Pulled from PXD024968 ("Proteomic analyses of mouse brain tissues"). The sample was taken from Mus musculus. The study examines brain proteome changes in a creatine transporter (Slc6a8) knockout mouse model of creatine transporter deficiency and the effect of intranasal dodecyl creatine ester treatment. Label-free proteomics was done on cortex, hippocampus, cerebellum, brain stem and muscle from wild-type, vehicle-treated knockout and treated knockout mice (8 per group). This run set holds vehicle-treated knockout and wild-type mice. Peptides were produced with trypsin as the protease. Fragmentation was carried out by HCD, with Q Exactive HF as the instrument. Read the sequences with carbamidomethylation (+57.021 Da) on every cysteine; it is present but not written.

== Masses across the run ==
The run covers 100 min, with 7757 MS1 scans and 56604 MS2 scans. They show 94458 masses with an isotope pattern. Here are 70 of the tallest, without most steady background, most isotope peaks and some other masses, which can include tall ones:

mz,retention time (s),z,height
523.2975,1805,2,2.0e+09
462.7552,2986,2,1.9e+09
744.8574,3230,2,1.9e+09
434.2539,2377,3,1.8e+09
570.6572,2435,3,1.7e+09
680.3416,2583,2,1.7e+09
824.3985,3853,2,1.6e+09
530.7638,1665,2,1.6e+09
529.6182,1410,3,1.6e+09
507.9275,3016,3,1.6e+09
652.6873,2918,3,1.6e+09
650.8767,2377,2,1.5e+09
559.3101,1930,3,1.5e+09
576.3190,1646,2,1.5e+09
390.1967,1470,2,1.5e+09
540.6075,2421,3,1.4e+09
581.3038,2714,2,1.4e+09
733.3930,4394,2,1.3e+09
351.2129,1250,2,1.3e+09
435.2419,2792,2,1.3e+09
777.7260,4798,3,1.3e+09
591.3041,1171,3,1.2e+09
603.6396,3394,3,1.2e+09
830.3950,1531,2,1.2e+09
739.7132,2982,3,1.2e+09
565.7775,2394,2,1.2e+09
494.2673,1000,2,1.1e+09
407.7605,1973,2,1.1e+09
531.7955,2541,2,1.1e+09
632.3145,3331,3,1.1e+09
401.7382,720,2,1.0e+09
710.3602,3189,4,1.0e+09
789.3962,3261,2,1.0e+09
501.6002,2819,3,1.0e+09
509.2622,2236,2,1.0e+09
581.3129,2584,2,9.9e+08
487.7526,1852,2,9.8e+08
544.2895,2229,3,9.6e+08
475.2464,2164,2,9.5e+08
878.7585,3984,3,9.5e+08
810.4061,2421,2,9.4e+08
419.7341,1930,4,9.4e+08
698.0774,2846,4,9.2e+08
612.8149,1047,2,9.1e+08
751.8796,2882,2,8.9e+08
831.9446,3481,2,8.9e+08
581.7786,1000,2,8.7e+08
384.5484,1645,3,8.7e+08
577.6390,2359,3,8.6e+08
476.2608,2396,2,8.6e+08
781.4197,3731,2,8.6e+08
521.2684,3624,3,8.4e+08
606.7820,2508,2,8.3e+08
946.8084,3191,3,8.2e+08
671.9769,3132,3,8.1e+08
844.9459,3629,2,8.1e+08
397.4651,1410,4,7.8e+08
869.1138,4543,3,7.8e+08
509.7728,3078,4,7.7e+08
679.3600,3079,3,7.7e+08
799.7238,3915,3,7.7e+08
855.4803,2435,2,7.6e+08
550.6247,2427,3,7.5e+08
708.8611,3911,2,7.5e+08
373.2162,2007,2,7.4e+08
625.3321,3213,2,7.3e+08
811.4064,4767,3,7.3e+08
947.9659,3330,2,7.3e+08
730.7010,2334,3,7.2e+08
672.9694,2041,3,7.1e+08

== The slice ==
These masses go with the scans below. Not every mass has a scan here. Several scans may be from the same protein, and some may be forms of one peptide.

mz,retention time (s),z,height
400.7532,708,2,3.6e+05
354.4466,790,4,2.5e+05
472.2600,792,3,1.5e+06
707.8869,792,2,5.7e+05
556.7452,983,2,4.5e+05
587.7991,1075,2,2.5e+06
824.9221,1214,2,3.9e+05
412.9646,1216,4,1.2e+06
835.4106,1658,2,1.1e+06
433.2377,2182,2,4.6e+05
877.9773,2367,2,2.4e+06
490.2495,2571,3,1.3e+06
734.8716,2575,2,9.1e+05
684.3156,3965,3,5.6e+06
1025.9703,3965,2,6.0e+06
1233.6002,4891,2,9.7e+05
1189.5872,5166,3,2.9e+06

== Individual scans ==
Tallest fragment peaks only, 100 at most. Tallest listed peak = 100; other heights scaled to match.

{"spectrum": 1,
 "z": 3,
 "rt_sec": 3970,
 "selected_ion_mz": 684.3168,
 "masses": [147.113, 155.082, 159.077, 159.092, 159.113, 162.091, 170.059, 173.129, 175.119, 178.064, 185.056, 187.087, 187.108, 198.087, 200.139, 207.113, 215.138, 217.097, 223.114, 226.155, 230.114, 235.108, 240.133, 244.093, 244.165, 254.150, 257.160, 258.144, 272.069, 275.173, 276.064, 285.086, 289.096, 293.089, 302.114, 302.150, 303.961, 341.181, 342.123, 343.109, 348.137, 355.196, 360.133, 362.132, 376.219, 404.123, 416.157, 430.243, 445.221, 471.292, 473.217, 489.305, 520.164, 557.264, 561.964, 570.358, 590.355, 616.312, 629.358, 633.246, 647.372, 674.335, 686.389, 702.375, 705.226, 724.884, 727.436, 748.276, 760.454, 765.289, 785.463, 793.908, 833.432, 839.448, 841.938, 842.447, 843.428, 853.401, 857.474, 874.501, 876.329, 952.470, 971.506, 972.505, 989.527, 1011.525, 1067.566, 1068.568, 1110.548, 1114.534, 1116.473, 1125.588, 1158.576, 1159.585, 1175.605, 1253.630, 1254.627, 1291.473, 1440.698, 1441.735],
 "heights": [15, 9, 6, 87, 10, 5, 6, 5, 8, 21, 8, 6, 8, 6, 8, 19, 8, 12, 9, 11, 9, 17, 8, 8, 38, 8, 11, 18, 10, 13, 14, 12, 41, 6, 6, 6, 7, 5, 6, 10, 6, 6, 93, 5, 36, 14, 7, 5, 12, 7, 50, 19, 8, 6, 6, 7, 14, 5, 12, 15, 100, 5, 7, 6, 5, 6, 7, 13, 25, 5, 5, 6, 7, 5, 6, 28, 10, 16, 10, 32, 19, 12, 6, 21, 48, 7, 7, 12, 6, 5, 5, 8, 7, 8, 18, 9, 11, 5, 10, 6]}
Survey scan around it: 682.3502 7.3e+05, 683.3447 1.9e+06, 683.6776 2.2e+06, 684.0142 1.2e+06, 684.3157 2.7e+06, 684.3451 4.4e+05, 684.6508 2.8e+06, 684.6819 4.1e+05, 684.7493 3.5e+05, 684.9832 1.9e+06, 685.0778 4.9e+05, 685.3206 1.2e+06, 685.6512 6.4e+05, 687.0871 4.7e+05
Candidate: CQAICDQWDNLGTLTQK (confidence 99%)
Source protein: Alpha-actinin-3 (Actn3, O88990)
Peak identities:
647.372	y6
360.133	b3
159.092	imm(W)
473.217	b4
989.527	y9
289.096	b2
376.219	y3
874.501	y8
760.454	y7
972.505	y9-NH3
489.305	y4
876.329	b7
1175.605	y10
258.144	y2-NH3
147.113	y1
633.246	b5
404.123	internal-CDQ
590.355	y5
276.064	internal-CD
275.173	y2
748.276	b6
445.221	a4
629.358	y6-H2O
257.160	y2-H2O
857.474	y8-NH3
272.069	b2-NH3
343.109	b3-NH3
230.114	internal-TQ
244.093	internal-DQ
1159.585	y10-NH3 13C
215.138	internal-TL
471.292	y4-H2O
1158.576	y10-NH3
416.157	internal-WDN
342.123	b3-H2O
302.114	internal-WD
159.077	internal-GT
1291.473	b10

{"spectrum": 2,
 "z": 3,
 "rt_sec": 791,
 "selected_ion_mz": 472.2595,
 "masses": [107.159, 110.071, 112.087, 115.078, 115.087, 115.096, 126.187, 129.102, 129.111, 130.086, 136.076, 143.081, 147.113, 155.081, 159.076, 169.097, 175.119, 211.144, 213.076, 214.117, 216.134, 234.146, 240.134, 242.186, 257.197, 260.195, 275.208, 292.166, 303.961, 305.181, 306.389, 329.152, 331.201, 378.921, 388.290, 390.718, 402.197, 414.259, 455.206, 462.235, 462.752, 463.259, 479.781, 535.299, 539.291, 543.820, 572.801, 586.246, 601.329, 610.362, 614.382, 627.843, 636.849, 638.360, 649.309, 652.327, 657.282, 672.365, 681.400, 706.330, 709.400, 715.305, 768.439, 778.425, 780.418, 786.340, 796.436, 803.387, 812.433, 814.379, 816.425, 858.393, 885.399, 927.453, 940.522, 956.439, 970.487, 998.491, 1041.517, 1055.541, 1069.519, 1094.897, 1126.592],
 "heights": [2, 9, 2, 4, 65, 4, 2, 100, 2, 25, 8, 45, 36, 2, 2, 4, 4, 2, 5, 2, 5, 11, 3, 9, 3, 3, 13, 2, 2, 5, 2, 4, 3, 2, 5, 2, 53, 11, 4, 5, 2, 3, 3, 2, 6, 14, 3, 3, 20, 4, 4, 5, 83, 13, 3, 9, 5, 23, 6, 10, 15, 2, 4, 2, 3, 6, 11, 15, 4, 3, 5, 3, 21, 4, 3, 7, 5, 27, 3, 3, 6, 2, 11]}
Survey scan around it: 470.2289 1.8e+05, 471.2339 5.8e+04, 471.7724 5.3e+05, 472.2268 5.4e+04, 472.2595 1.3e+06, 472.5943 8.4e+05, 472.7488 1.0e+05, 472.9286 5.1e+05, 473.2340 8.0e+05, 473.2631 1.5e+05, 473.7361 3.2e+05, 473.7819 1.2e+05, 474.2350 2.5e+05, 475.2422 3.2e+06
Candidate: AAADQDREAVLKK (confidence 99%)
Source protein: Atypical kinase COQ8A, mitochondrial (Coq8a, Q60936)
Peak identities:
129.102	y1-H2O
636.849	y11 2+
115.087	a2
143.081	b2
147.113	y1
130.086	y1-NH3
672.365	y12 2+
601.329	y10 2+
543.820	y9 2+
275.208	y2
242.186	internal-LK
388.290	y3
627.843	y11-H2O 2+
329.152	b4
257.197	y2-H2O
479.781	y8 2+
535.299	y9-NH3 2+
214.117	b3
112.087	imm(R-NH3)
Probable co-eluting peptide: AAPGYHMAK [z=2] - b3 240.134, y5 649.309, y6 706.330, y7 803.387

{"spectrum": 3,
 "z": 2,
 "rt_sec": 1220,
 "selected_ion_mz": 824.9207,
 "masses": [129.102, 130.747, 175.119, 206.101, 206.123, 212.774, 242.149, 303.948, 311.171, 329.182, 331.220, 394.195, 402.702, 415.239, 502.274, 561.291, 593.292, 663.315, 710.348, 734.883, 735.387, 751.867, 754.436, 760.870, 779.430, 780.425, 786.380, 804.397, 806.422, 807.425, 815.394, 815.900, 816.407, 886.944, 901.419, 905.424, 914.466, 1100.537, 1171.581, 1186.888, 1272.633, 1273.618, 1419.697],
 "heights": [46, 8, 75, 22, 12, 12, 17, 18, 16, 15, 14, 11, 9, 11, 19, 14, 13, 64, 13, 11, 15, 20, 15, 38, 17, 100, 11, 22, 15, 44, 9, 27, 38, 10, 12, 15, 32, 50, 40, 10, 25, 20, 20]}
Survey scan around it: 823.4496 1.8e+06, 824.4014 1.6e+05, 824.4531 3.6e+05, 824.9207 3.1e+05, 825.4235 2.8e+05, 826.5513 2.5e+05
Candidate: KTFTAWCNSHLRK (confidence 99%)
Source protein: Alpha-actinin-3 (Actn3, O88990) (or a close relative)
Peak identities:
1100.537	y8
129.102	y1-H2O
1171.581	y9
760.870	y12 2+
816.407	p-NH3 2+
914.466	y7
1272.633	y10
751.867	b12 2+
1419.697	y11
754.436	y6
735.387	b6
710.348	y11 2+

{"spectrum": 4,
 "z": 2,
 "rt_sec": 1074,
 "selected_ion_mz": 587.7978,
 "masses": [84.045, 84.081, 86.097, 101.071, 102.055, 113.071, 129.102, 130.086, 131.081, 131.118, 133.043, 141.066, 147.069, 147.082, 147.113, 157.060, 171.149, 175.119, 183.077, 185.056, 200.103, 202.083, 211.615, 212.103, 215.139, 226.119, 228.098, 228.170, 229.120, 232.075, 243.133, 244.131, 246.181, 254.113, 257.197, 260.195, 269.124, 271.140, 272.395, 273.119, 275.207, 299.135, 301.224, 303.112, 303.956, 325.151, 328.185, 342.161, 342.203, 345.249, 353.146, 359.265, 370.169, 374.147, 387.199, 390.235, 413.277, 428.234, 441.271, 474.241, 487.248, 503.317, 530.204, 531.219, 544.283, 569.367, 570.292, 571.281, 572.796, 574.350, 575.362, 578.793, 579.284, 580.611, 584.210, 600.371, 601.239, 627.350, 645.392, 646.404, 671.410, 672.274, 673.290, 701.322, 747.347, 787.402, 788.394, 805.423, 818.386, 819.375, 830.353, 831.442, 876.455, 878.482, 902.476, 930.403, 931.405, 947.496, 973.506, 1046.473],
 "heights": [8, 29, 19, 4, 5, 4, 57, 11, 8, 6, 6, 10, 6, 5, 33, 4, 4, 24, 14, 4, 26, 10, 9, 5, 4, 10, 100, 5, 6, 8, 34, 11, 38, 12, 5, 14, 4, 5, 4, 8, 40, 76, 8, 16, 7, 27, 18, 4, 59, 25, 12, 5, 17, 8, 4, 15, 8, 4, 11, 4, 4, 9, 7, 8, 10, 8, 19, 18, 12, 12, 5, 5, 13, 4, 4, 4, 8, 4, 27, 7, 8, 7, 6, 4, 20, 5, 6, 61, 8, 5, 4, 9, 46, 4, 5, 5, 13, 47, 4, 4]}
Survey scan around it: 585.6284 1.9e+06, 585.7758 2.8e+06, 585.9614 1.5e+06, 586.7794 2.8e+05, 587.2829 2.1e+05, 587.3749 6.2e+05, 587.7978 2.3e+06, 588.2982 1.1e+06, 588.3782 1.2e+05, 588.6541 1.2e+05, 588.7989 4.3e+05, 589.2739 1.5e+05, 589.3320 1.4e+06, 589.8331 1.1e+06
Candidate: SPNACRRTGR (confidence 98%)
Source protein: Acyl-CoA thioesterase 1 (Acot1, A0A1Y7VMQ6)
Peak identities:
299.135	b3
805.423	y6
876.455	y7
645.392	y5
175.119	y1
370.169	b4
579.284	p-NH3 2+
353.146	b4-NH3
544.283	y9 2+
530.204	b5
133.043	imm(C(cam))
788.394	y6-NH3
271.140	a3
787.402	y6-H2O
578.793	p-H2O 2+
487.248	y8-NH3 2+

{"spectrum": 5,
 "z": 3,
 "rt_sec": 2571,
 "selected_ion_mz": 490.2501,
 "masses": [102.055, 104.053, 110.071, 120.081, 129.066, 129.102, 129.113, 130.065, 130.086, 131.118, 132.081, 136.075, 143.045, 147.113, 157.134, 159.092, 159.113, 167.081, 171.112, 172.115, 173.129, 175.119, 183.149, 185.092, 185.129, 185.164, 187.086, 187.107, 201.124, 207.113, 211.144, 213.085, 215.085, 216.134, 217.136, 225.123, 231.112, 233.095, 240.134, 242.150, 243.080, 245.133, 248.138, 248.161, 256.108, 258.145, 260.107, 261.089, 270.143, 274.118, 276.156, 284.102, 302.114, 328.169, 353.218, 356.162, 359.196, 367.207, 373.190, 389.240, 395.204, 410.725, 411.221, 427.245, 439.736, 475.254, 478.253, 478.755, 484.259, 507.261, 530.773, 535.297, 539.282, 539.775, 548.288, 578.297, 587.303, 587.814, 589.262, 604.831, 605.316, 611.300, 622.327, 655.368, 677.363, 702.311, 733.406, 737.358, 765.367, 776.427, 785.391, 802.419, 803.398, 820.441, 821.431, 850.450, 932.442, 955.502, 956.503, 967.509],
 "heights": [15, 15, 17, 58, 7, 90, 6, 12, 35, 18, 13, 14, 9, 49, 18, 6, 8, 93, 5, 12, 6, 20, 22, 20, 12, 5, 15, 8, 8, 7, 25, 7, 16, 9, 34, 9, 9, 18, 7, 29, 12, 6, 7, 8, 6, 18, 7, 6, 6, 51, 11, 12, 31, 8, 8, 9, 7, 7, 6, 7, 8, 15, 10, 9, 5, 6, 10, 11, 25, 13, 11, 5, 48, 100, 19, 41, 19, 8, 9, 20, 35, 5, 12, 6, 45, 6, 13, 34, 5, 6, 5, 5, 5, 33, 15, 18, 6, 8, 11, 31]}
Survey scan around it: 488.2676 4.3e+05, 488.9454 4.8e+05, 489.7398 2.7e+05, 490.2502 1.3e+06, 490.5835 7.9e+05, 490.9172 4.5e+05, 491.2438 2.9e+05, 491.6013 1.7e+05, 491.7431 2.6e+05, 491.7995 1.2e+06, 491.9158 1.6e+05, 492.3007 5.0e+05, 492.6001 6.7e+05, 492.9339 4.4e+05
Candidate: EMIQFSKDTLEK (confidence 99%)
Source protein: Histone-lysine N-methyltransferase Smyd1 (Smyd1, P97443)
Peak identities:
539.775	y9-NH3 2+
129.102	y1-H2O
120.081	imm(F)
147.113	y1
539.282	y9-H2O 2+
130.086	y1-NH3
605.316	y5
820.441	y7
967.509	y8
484.259	y8 2+
604.831	y10 2+
587.303	y5-H2O
548.288	y9 2+
258.145	y2-H2O
233.095	a2
104.053	imm(M)
102.055	a1
410.725	y7 2+
733.406	y6
243.080	b2-H2O
276.156	y2
356.162	b3-H2O
389.240	y3
367.207	y6 2+
475.254	y8-H2O 2+
261.089	b2
373.190	internal-MIQ

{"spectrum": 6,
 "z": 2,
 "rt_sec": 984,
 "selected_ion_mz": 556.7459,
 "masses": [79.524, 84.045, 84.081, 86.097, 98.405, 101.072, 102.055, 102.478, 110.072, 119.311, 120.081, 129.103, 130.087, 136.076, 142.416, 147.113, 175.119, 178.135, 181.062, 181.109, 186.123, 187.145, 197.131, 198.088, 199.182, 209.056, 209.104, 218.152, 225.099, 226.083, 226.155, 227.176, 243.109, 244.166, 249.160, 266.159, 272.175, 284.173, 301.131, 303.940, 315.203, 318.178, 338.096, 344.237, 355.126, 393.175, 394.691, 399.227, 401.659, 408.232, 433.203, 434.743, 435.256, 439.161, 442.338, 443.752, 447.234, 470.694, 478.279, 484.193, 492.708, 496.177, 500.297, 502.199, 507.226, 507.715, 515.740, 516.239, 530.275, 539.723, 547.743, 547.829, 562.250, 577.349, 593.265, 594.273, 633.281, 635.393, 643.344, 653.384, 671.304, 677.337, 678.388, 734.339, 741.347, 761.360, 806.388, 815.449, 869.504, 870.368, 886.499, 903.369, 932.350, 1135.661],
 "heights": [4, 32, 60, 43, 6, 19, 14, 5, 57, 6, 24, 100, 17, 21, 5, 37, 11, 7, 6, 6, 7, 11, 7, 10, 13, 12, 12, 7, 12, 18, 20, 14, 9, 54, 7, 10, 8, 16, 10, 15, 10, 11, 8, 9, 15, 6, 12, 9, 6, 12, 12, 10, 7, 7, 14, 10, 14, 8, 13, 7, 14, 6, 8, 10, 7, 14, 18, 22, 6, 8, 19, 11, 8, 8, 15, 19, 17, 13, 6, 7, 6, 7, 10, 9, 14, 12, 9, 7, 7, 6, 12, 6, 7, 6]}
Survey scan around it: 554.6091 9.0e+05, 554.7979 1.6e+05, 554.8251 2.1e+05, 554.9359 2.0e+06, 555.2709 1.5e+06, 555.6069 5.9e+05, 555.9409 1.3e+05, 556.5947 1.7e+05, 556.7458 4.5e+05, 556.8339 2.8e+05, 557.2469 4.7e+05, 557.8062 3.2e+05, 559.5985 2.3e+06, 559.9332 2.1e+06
Candidate: QNEFM[+15.9949]YHK (confidence 99%)
Source protein: Histone-lysine N-methyltransferase Smyd1 (Smyd1, P97443)
Peak identities:
129.103	y1-H2O
84.081	imm(K-NH3)
110.072	imm(H)
147.113	y1
84.045	imm(E-H2O)
120.081	imm(F)
136.076	imm(Y)
594.273	y4
547.743	p-H2O 2+
101.072	a1
226.083	b2-NH3
130.087	y1-NH3
284.173	y2
355.126	b3-NH3
102.055	imm(E)
447.234	y3
741.347	y5
492.708	y7 2+
225.099	b2-H2O
266.159	y2-H2O
502.199	b4-NH3
243.109	b2
806.388	y6-CH4SO
677.337	y5-CH4SO
484.193	y7-NH3 2+
530.275	y4-CH4SO
870.368	y6
Probable co-eluting peptide: LLAHTVPHPK [z=2] - b2 227.176, y2 244.166, y4 478.279, y5 577.349, y7 815.449, b8 869.504

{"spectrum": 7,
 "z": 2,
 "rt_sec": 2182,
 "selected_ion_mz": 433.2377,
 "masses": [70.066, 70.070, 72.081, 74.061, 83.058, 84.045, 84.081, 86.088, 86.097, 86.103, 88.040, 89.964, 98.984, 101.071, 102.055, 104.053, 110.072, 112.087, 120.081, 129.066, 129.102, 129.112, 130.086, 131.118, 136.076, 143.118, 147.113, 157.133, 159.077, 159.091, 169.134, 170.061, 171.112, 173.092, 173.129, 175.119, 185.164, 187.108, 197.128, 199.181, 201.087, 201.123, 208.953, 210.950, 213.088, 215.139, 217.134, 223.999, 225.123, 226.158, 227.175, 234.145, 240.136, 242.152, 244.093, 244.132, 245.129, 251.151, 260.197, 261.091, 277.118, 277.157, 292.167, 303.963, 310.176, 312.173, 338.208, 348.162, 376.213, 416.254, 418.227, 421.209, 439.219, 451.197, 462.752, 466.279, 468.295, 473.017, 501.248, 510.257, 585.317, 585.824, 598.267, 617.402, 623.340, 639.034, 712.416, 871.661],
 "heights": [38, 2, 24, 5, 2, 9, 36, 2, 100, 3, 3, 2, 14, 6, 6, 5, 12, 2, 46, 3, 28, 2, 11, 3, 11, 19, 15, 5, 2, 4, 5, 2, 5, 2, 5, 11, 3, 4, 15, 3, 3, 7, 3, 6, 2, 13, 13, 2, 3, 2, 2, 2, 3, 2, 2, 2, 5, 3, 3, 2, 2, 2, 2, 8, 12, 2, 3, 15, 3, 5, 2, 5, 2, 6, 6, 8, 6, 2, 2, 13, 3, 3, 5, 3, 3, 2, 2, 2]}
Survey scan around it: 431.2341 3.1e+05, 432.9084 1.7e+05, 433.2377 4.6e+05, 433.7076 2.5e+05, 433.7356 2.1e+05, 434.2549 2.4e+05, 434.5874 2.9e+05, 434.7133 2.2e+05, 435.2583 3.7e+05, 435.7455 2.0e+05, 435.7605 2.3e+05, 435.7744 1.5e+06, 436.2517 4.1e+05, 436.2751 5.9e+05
Candidate: ELLAEYK (confidence 98%)
Source protein: Sulfite oxidase, mitochondrial (Suox, Q8R086)
Peak identities:
86.097	imm(L/I)
84.081	imm(K-NH3)
129.102	y1-H2O
147.113	y1
215.139	a2
510.257	y4
310.176	y2
130.086	y1-NH3
136.076	imm(Y)
84.045	imm(E-H2O)
102.055	a1
421.209	y3-H2O
338.208	b3-H2O
225.123	b2-H2O
623.340	y5
312.173	y5 2+
292.167	y2-H2O
439.219	y3

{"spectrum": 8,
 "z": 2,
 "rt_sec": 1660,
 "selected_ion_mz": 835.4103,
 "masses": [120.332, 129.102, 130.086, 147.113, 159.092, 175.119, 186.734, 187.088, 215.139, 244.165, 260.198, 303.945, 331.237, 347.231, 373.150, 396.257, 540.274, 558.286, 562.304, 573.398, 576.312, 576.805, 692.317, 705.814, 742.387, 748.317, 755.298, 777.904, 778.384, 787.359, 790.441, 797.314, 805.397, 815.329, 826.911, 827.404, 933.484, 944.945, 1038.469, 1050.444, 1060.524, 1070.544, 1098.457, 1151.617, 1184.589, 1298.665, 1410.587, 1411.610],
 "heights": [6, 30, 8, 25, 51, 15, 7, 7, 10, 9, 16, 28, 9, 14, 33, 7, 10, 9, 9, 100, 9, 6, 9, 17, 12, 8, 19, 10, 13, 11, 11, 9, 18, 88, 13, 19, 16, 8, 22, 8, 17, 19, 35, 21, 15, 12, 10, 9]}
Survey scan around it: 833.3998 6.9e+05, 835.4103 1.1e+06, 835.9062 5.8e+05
Candidate: DAWLNHKNECAAIK (confidence 99%)
Source protein: Histone-lysine N-methyltransferase Smyd1 (Smyd1, P97443)
Peak identities:
159.092	imm(W)
373.150	b3
129.102	y1-H2O
147.113	y1
1070.544	y9
805.397	y7
705.814	b12 2+
933.484	y8
260.198	y2
1184.589	y10
826.911	p-NH3 2+
742.387	y12 2+
777.904	y13 2+
331.237	y3
562.304	y5
130.086	y1-NH3

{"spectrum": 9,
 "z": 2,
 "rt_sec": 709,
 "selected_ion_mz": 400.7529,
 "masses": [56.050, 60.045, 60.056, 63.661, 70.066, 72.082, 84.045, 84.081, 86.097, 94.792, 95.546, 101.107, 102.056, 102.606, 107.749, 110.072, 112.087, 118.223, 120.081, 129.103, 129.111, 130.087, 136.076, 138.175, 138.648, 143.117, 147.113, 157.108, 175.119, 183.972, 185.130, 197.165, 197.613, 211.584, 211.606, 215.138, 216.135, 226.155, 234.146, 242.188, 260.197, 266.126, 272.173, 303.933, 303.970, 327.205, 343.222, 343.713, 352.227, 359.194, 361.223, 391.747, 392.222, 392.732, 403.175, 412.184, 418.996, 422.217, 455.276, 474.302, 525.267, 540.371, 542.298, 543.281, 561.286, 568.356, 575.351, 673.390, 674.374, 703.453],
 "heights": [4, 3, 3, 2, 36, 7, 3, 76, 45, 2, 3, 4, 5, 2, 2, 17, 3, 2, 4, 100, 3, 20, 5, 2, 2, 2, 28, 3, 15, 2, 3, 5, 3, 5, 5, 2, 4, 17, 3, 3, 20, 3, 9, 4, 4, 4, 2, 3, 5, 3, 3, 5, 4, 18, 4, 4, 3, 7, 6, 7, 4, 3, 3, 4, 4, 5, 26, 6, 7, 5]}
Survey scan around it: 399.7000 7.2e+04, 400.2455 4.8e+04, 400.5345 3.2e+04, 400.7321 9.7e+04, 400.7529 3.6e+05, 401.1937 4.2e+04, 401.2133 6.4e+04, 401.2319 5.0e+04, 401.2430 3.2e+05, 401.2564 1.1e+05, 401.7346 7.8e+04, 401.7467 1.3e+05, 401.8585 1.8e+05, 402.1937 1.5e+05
Candidate: PKTISVR (confidence 98%)
Source protein: Moesin (Msn, P26041)
Peak identities:
84.081	imm(K-NH3)
86.097	imm(L/I)
70.066	imm(P)
575.351	y5
226.155	b2
175.119	y1
72.082	imm(V)
474.302	y4
391.747	p-H2O 2+
703.453	y6
352.227	y6 2+
101.107	imm(K)
327.205	b3
157.108	y1-H2O
60.045	imm(S)
112.087	imm(R-NH3)
343.713	y6-NH3 2+
361.223	y3
343.222	y6-H2O 2+

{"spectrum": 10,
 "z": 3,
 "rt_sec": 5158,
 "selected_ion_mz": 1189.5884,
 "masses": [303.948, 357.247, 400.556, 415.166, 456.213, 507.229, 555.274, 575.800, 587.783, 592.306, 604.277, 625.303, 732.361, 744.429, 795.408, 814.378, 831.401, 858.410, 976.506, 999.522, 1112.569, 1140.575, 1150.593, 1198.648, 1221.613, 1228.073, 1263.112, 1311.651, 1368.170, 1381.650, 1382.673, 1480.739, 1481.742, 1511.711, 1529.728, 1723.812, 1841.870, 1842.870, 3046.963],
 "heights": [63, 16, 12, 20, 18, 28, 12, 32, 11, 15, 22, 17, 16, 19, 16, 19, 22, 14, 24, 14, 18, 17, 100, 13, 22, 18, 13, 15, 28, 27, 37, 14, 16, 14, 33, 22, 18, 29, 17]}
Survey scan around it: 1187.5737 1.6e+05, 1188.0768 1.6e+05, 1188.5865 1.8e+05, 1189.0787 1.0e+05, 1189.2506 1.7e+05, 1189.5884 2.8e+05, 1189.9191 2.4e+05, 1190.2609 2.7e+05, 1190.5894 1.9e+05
Candidate: no confident match
Several fragments fit a peptide of similar m/z: NPPFFDIPLAPMDAVVGESADLECHVTGTQPIK [z=3] - y3 357.247, y7 744.429, b7 831.401, y10 1140.575, y17 1841.870

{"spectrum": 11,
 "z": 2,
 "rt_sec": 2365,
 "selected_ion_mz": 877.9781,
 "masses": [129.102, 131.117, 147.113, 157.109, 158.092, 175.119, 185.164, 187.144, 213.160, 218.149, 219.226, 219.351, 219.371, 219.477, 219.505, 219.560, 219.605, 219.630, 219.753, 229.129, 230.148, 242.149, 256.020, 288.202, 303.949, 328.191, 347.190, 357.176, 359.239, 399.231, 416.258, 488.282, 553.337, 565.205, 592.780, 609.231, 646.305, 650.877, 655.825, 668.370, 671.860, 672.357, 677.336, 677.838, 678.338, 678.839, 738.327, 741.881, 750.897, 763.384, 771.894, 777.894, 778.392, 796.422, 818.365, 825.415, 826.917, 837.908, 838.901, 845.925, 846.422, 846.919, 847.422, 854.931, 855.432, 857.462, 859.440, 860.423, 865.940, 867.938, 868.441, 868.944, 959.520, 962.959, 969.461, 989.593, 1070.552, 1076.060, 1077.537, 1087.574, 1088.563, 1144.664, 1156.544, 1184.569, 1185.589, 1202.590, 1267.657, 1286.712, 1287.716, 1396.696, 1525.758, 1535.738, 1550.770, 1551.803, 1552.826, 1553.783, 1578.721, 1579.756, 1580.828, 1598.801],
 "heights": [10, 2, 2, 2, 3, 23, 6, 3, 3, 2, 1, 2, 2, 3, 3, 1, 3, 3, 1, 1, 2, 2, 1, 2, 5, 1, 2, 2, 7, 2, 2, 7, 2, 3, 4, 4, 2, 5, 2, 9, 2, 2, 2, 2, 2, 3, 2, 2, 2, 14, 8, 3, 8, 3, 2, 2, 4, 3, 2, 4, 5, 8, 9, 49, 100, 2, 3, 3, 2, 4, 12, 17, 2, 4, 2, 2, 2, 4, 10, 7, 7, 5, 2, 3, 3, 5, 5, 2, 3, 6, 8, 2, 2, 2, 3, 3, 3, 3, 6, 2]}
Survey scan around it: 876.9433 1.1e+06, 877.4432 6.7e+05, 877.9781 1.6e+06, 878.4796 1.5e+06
Candidate: LVPSRDQTLQEELAR (confidence 90%)
Source protein: Alpha-actinin-3 (Actn3, O88990)
Peak identities:
175.119	y1
763.384	y13-NH3 2+
668.370	b6
1525.758	y13-NH3
771.894	y13 2+
1087.574	y9
359.239	y3
488.282	y4
1396.696	b12
1580.828	b14
185.164	a2
1202.590	y10
1267.657	b11
1552.826	a14
1185.589	y10-NH3
158.092	y1-NH3
1184.569	y10-H2O
796.422	b7
213.160	b2
553.337	b5
1070.552	y9-NH3
959.520	y8
157.109	y1-H2O
229.129	y2-NH3

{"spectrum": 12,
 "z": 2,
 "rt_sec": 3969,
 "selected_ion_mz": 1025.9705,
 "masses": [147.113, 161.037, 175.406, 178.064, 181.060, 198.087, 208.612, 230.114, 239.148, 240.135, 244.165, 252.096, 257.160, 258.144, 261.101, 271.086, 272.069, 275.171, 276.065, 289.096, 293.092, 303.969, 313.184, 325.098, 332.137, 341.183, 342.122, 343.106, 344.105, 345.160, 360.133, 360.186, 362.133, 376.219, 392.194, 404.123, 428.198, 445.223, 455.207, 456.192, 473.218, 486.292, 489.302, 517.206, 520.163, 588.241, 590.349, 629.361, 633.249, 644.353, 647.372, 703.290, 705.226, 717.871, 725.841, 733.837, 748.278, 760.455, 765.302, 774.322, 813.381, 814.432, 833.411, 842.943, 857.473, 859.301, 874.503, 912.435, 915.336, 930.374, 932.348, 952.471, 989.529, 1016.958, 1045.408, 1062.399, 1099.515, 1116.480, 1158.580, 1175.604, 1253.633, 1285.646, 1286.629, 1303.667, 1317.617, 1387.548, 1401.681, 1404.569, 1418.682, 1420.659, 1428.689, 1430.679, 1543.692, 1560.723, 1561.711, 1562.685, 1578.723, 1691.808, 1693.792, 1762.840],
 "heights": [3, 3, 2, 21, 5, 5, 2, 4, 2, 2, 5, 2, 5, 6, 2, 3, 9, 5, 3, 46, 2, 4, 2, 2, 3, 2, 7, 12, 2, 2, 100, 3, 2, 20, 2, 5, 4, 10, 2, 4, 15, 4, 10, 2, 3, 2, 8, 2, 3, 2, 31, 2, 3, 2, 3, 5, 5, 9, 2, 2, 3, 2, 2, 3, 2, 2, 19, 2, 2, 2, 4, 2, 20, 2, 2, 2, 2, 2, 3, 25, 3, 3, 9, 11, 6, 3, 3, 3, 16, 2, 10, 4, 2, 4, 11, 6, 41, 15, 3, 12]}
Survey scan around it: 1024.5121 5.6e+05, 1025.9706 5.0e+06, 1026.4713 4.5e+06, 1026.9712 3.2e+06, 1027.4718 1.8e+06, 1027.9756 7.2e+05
Same neutral mass as scan 1, at another charge and at about the same time. Recurring here: scan 1's y3, y4, y5, y6, y7, y8, y9 and y10.
Candidate: CQAICDQWDNLGTLTQK (confidence 99%)
Source protein: Alpha-actinin-3 (Actn3, O88990)
Peak identities:
360.133	b3
289.096	b2
1578.723	y13
647.372	y6
1175.604	y10
376.219	y3
989.529	y9
874.503	y8
1418.682	y12
1691.808	y14
473.218	b4
1762.840	y15
343.106	b3-NH3
1303.667	y11
489.302	y4
445.223	a4
272.069	b2-NH3
1286.629	y11-NH3
760.455	y7
590.349	y5
342.122	b3-H2O
258.144	y2-NH3
404.123	internal-CDQ
275.171	y2
257.160	y2-H2O
748.278	b6
1560.723	y13-H2O
456.192	b4-NH3
230.114	internal-TQ
276.065	internal-CD
147.113	y1
271.086	b2-H2O
1285.646	y11-H2O
1404.569	b11
633.249	b5
1158.580	y10-NH3
332.137	a3
1387.548	b11-NH3
1016.958	p-H2O 2+
455.207	b4-H2O
857.473	y8-NH3
629.361	y6-H2O
313.184	internal-QAI
517.206	internal-ICDQ
859.301	b7-NH3
261.101	a2
345.160	internal-AIC

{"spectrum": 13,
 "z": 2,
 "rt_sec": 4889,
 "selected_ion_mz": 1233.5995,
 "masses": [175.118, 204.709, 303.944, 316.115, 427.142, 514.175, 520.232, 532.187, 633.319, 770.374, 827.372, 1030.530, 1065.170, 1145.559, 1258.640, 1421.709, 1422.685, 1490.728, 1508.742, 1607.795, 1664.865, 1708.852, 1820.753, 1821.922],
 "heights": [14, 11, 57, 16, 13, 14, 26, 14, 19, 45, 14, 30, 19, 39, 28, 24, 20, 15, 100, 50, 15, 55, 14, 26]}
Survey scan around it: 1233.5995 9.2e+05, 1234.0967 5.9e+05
Candidate: ISEGEELTVSYIDFLHLSEER (confidence 99%)
Source protein: Histone-lysine N-methyltransferase Smyd1 (Smyd1, P97443)
Peak identities:
1508.742	y12
1708.852	y14
1607.795	y13
770.374	y6
1145.559	y9
1030.530	y8
1258.640	y10
1821.922	y15
520.232	y4
1421.709	y11
633.319	y5
316.115	internal-EGE
1490.728	y12-H2O
175.118	y1

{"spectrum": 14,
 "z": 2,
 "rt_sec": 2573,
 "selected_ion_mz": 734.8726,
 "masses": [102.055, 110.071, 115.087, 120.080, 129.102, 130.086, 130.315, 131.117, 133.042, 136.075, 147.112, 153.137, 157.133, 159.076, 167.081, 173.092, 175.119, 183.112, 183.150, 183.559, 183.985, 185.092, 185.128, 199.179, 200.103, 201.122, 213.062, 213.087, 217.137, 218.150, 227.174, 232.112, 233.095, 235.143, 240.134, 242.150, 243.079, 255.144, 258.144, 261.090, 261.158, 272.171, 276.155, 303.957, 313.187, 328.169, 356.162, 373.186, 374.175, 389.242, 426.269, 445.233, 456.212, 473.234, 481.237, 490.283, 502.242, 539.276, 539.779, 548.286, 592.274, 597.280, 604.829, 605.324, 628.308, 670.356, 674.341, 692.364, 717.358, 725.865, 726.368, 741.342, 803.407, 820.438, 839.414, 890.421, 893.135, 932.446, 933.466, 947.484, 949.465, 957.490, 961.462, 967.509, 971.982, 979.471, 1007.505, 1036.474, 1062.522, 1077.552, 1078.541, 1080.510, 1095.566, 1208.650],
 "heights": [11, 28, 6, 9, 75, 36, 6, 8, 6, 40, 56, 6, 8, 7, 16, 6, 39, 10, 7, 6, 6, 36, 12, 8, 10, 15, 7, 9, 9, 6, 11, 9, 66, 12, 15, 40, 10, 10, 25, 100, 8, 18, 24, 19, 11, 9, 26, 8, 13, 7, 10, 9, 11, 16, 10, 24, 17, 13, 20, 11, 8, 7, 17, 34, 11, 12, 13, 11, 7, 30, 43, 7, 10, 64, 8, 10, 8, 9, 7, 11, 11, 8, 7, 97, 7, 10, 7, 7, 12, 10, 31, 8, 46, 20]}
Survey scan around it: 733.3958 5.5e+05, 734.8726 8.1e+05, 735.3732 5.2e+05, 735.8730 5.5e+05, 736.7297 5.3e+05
The same neutral mass as scan 5, at another charge and at about the same time. Shared peaks include scan 5's b2, y1, y2, y3, y7, y8, y9 2+ and y10 2+.
Candidate: EMIQFSKDTLEK (confidence 99%)
Source protein: Histone-lysine N-methyltransferase Smyd1 (Smyd1, P97443)
Peak identities:
261.090	b2
967.509	y8
129.102	y1-H2O
233.095	a2
820.438	y7
147.112	y1
1095.566	y9
726.368	p-NH3 2+
242.150	internal-IQ
130.086	y1-NH3
1078.541	y9-NH3
725.865	p-H2O 2+
356.162	b3-H2O
258.144	y2-H2O
490.283	y4
276.155	y2
539.779	y9-NH3 2+
1208.650	y10
604.829	y10 2+
539.276	y9-H2O 2+
374.175	b3
670.356	y11 2+
548.286	y9 2+
102.055	a1
803.407	y7-NH3
1077.552	y9-H2O
243.079	b2-H2O
120.080	imm(F)
1080.510	b9
389.242	y3

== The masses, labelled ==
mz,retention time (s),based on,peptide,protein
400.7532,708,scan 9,PKTISVR,Msn
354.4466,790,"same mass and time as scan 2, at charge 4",AAADQDREAVLKK,Coq8a
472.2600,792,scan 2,AAADQDREAVLKK,Coq8a
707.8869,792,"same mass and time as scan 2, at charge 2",AAADQDREAVLKK,Coq8a
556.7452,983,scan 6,QNEFM[+15.9949]YHK,Smyd1
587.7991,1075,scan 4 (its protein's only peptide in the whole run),SPNACRRTGR,Acot1 (rests on one peptide)
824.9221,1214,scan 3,KTFTAWCNSHLRK,Actn3 (or a close relative)
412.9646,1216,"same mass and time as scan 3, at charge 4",KTFTAWCNSHLRK,Actn3 (or a close relative)
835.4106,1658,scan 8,DAWLNHKNECAAIK,Smyd1
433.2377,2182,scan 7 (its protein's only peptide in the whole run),ELLAEYK,Suox (rests on one peptide)
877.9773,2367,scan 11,LVPSRDQTLQEELAR,Actn3
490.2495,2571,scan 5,EMIQFSKDTLEK,Smyd1
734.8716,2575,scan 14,EMIQFSKDTLEK,Smyd1
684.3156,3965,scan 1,CQAICDQWDNLGTLTQK,Actn3
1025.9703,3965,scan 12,CQAICDQWDNLGTLTQK,Actn3
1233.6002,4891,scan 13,ISEGEELTVSYIDFLHLSEER,Smyd1
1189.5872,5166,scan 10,unassigned,-

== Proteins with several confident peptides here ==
- Scans 1, 3, 11 and 12: 3 peptides of Alpha-actinin-3 (Actn3, O88990). These scans cover residues 48-60, 489-505 and 623-637 of its 900 residues. 1 of the peptides could also come from a close relative.
- Scans 5, 6, 8, 13 and 14: 4 peptides of Histone-lysine N-methyltransferase Smyd1 (Smyd1, P97443). These scans cover residues 81-94, 242-262, 304-315 and 453-460 of its 490 residues.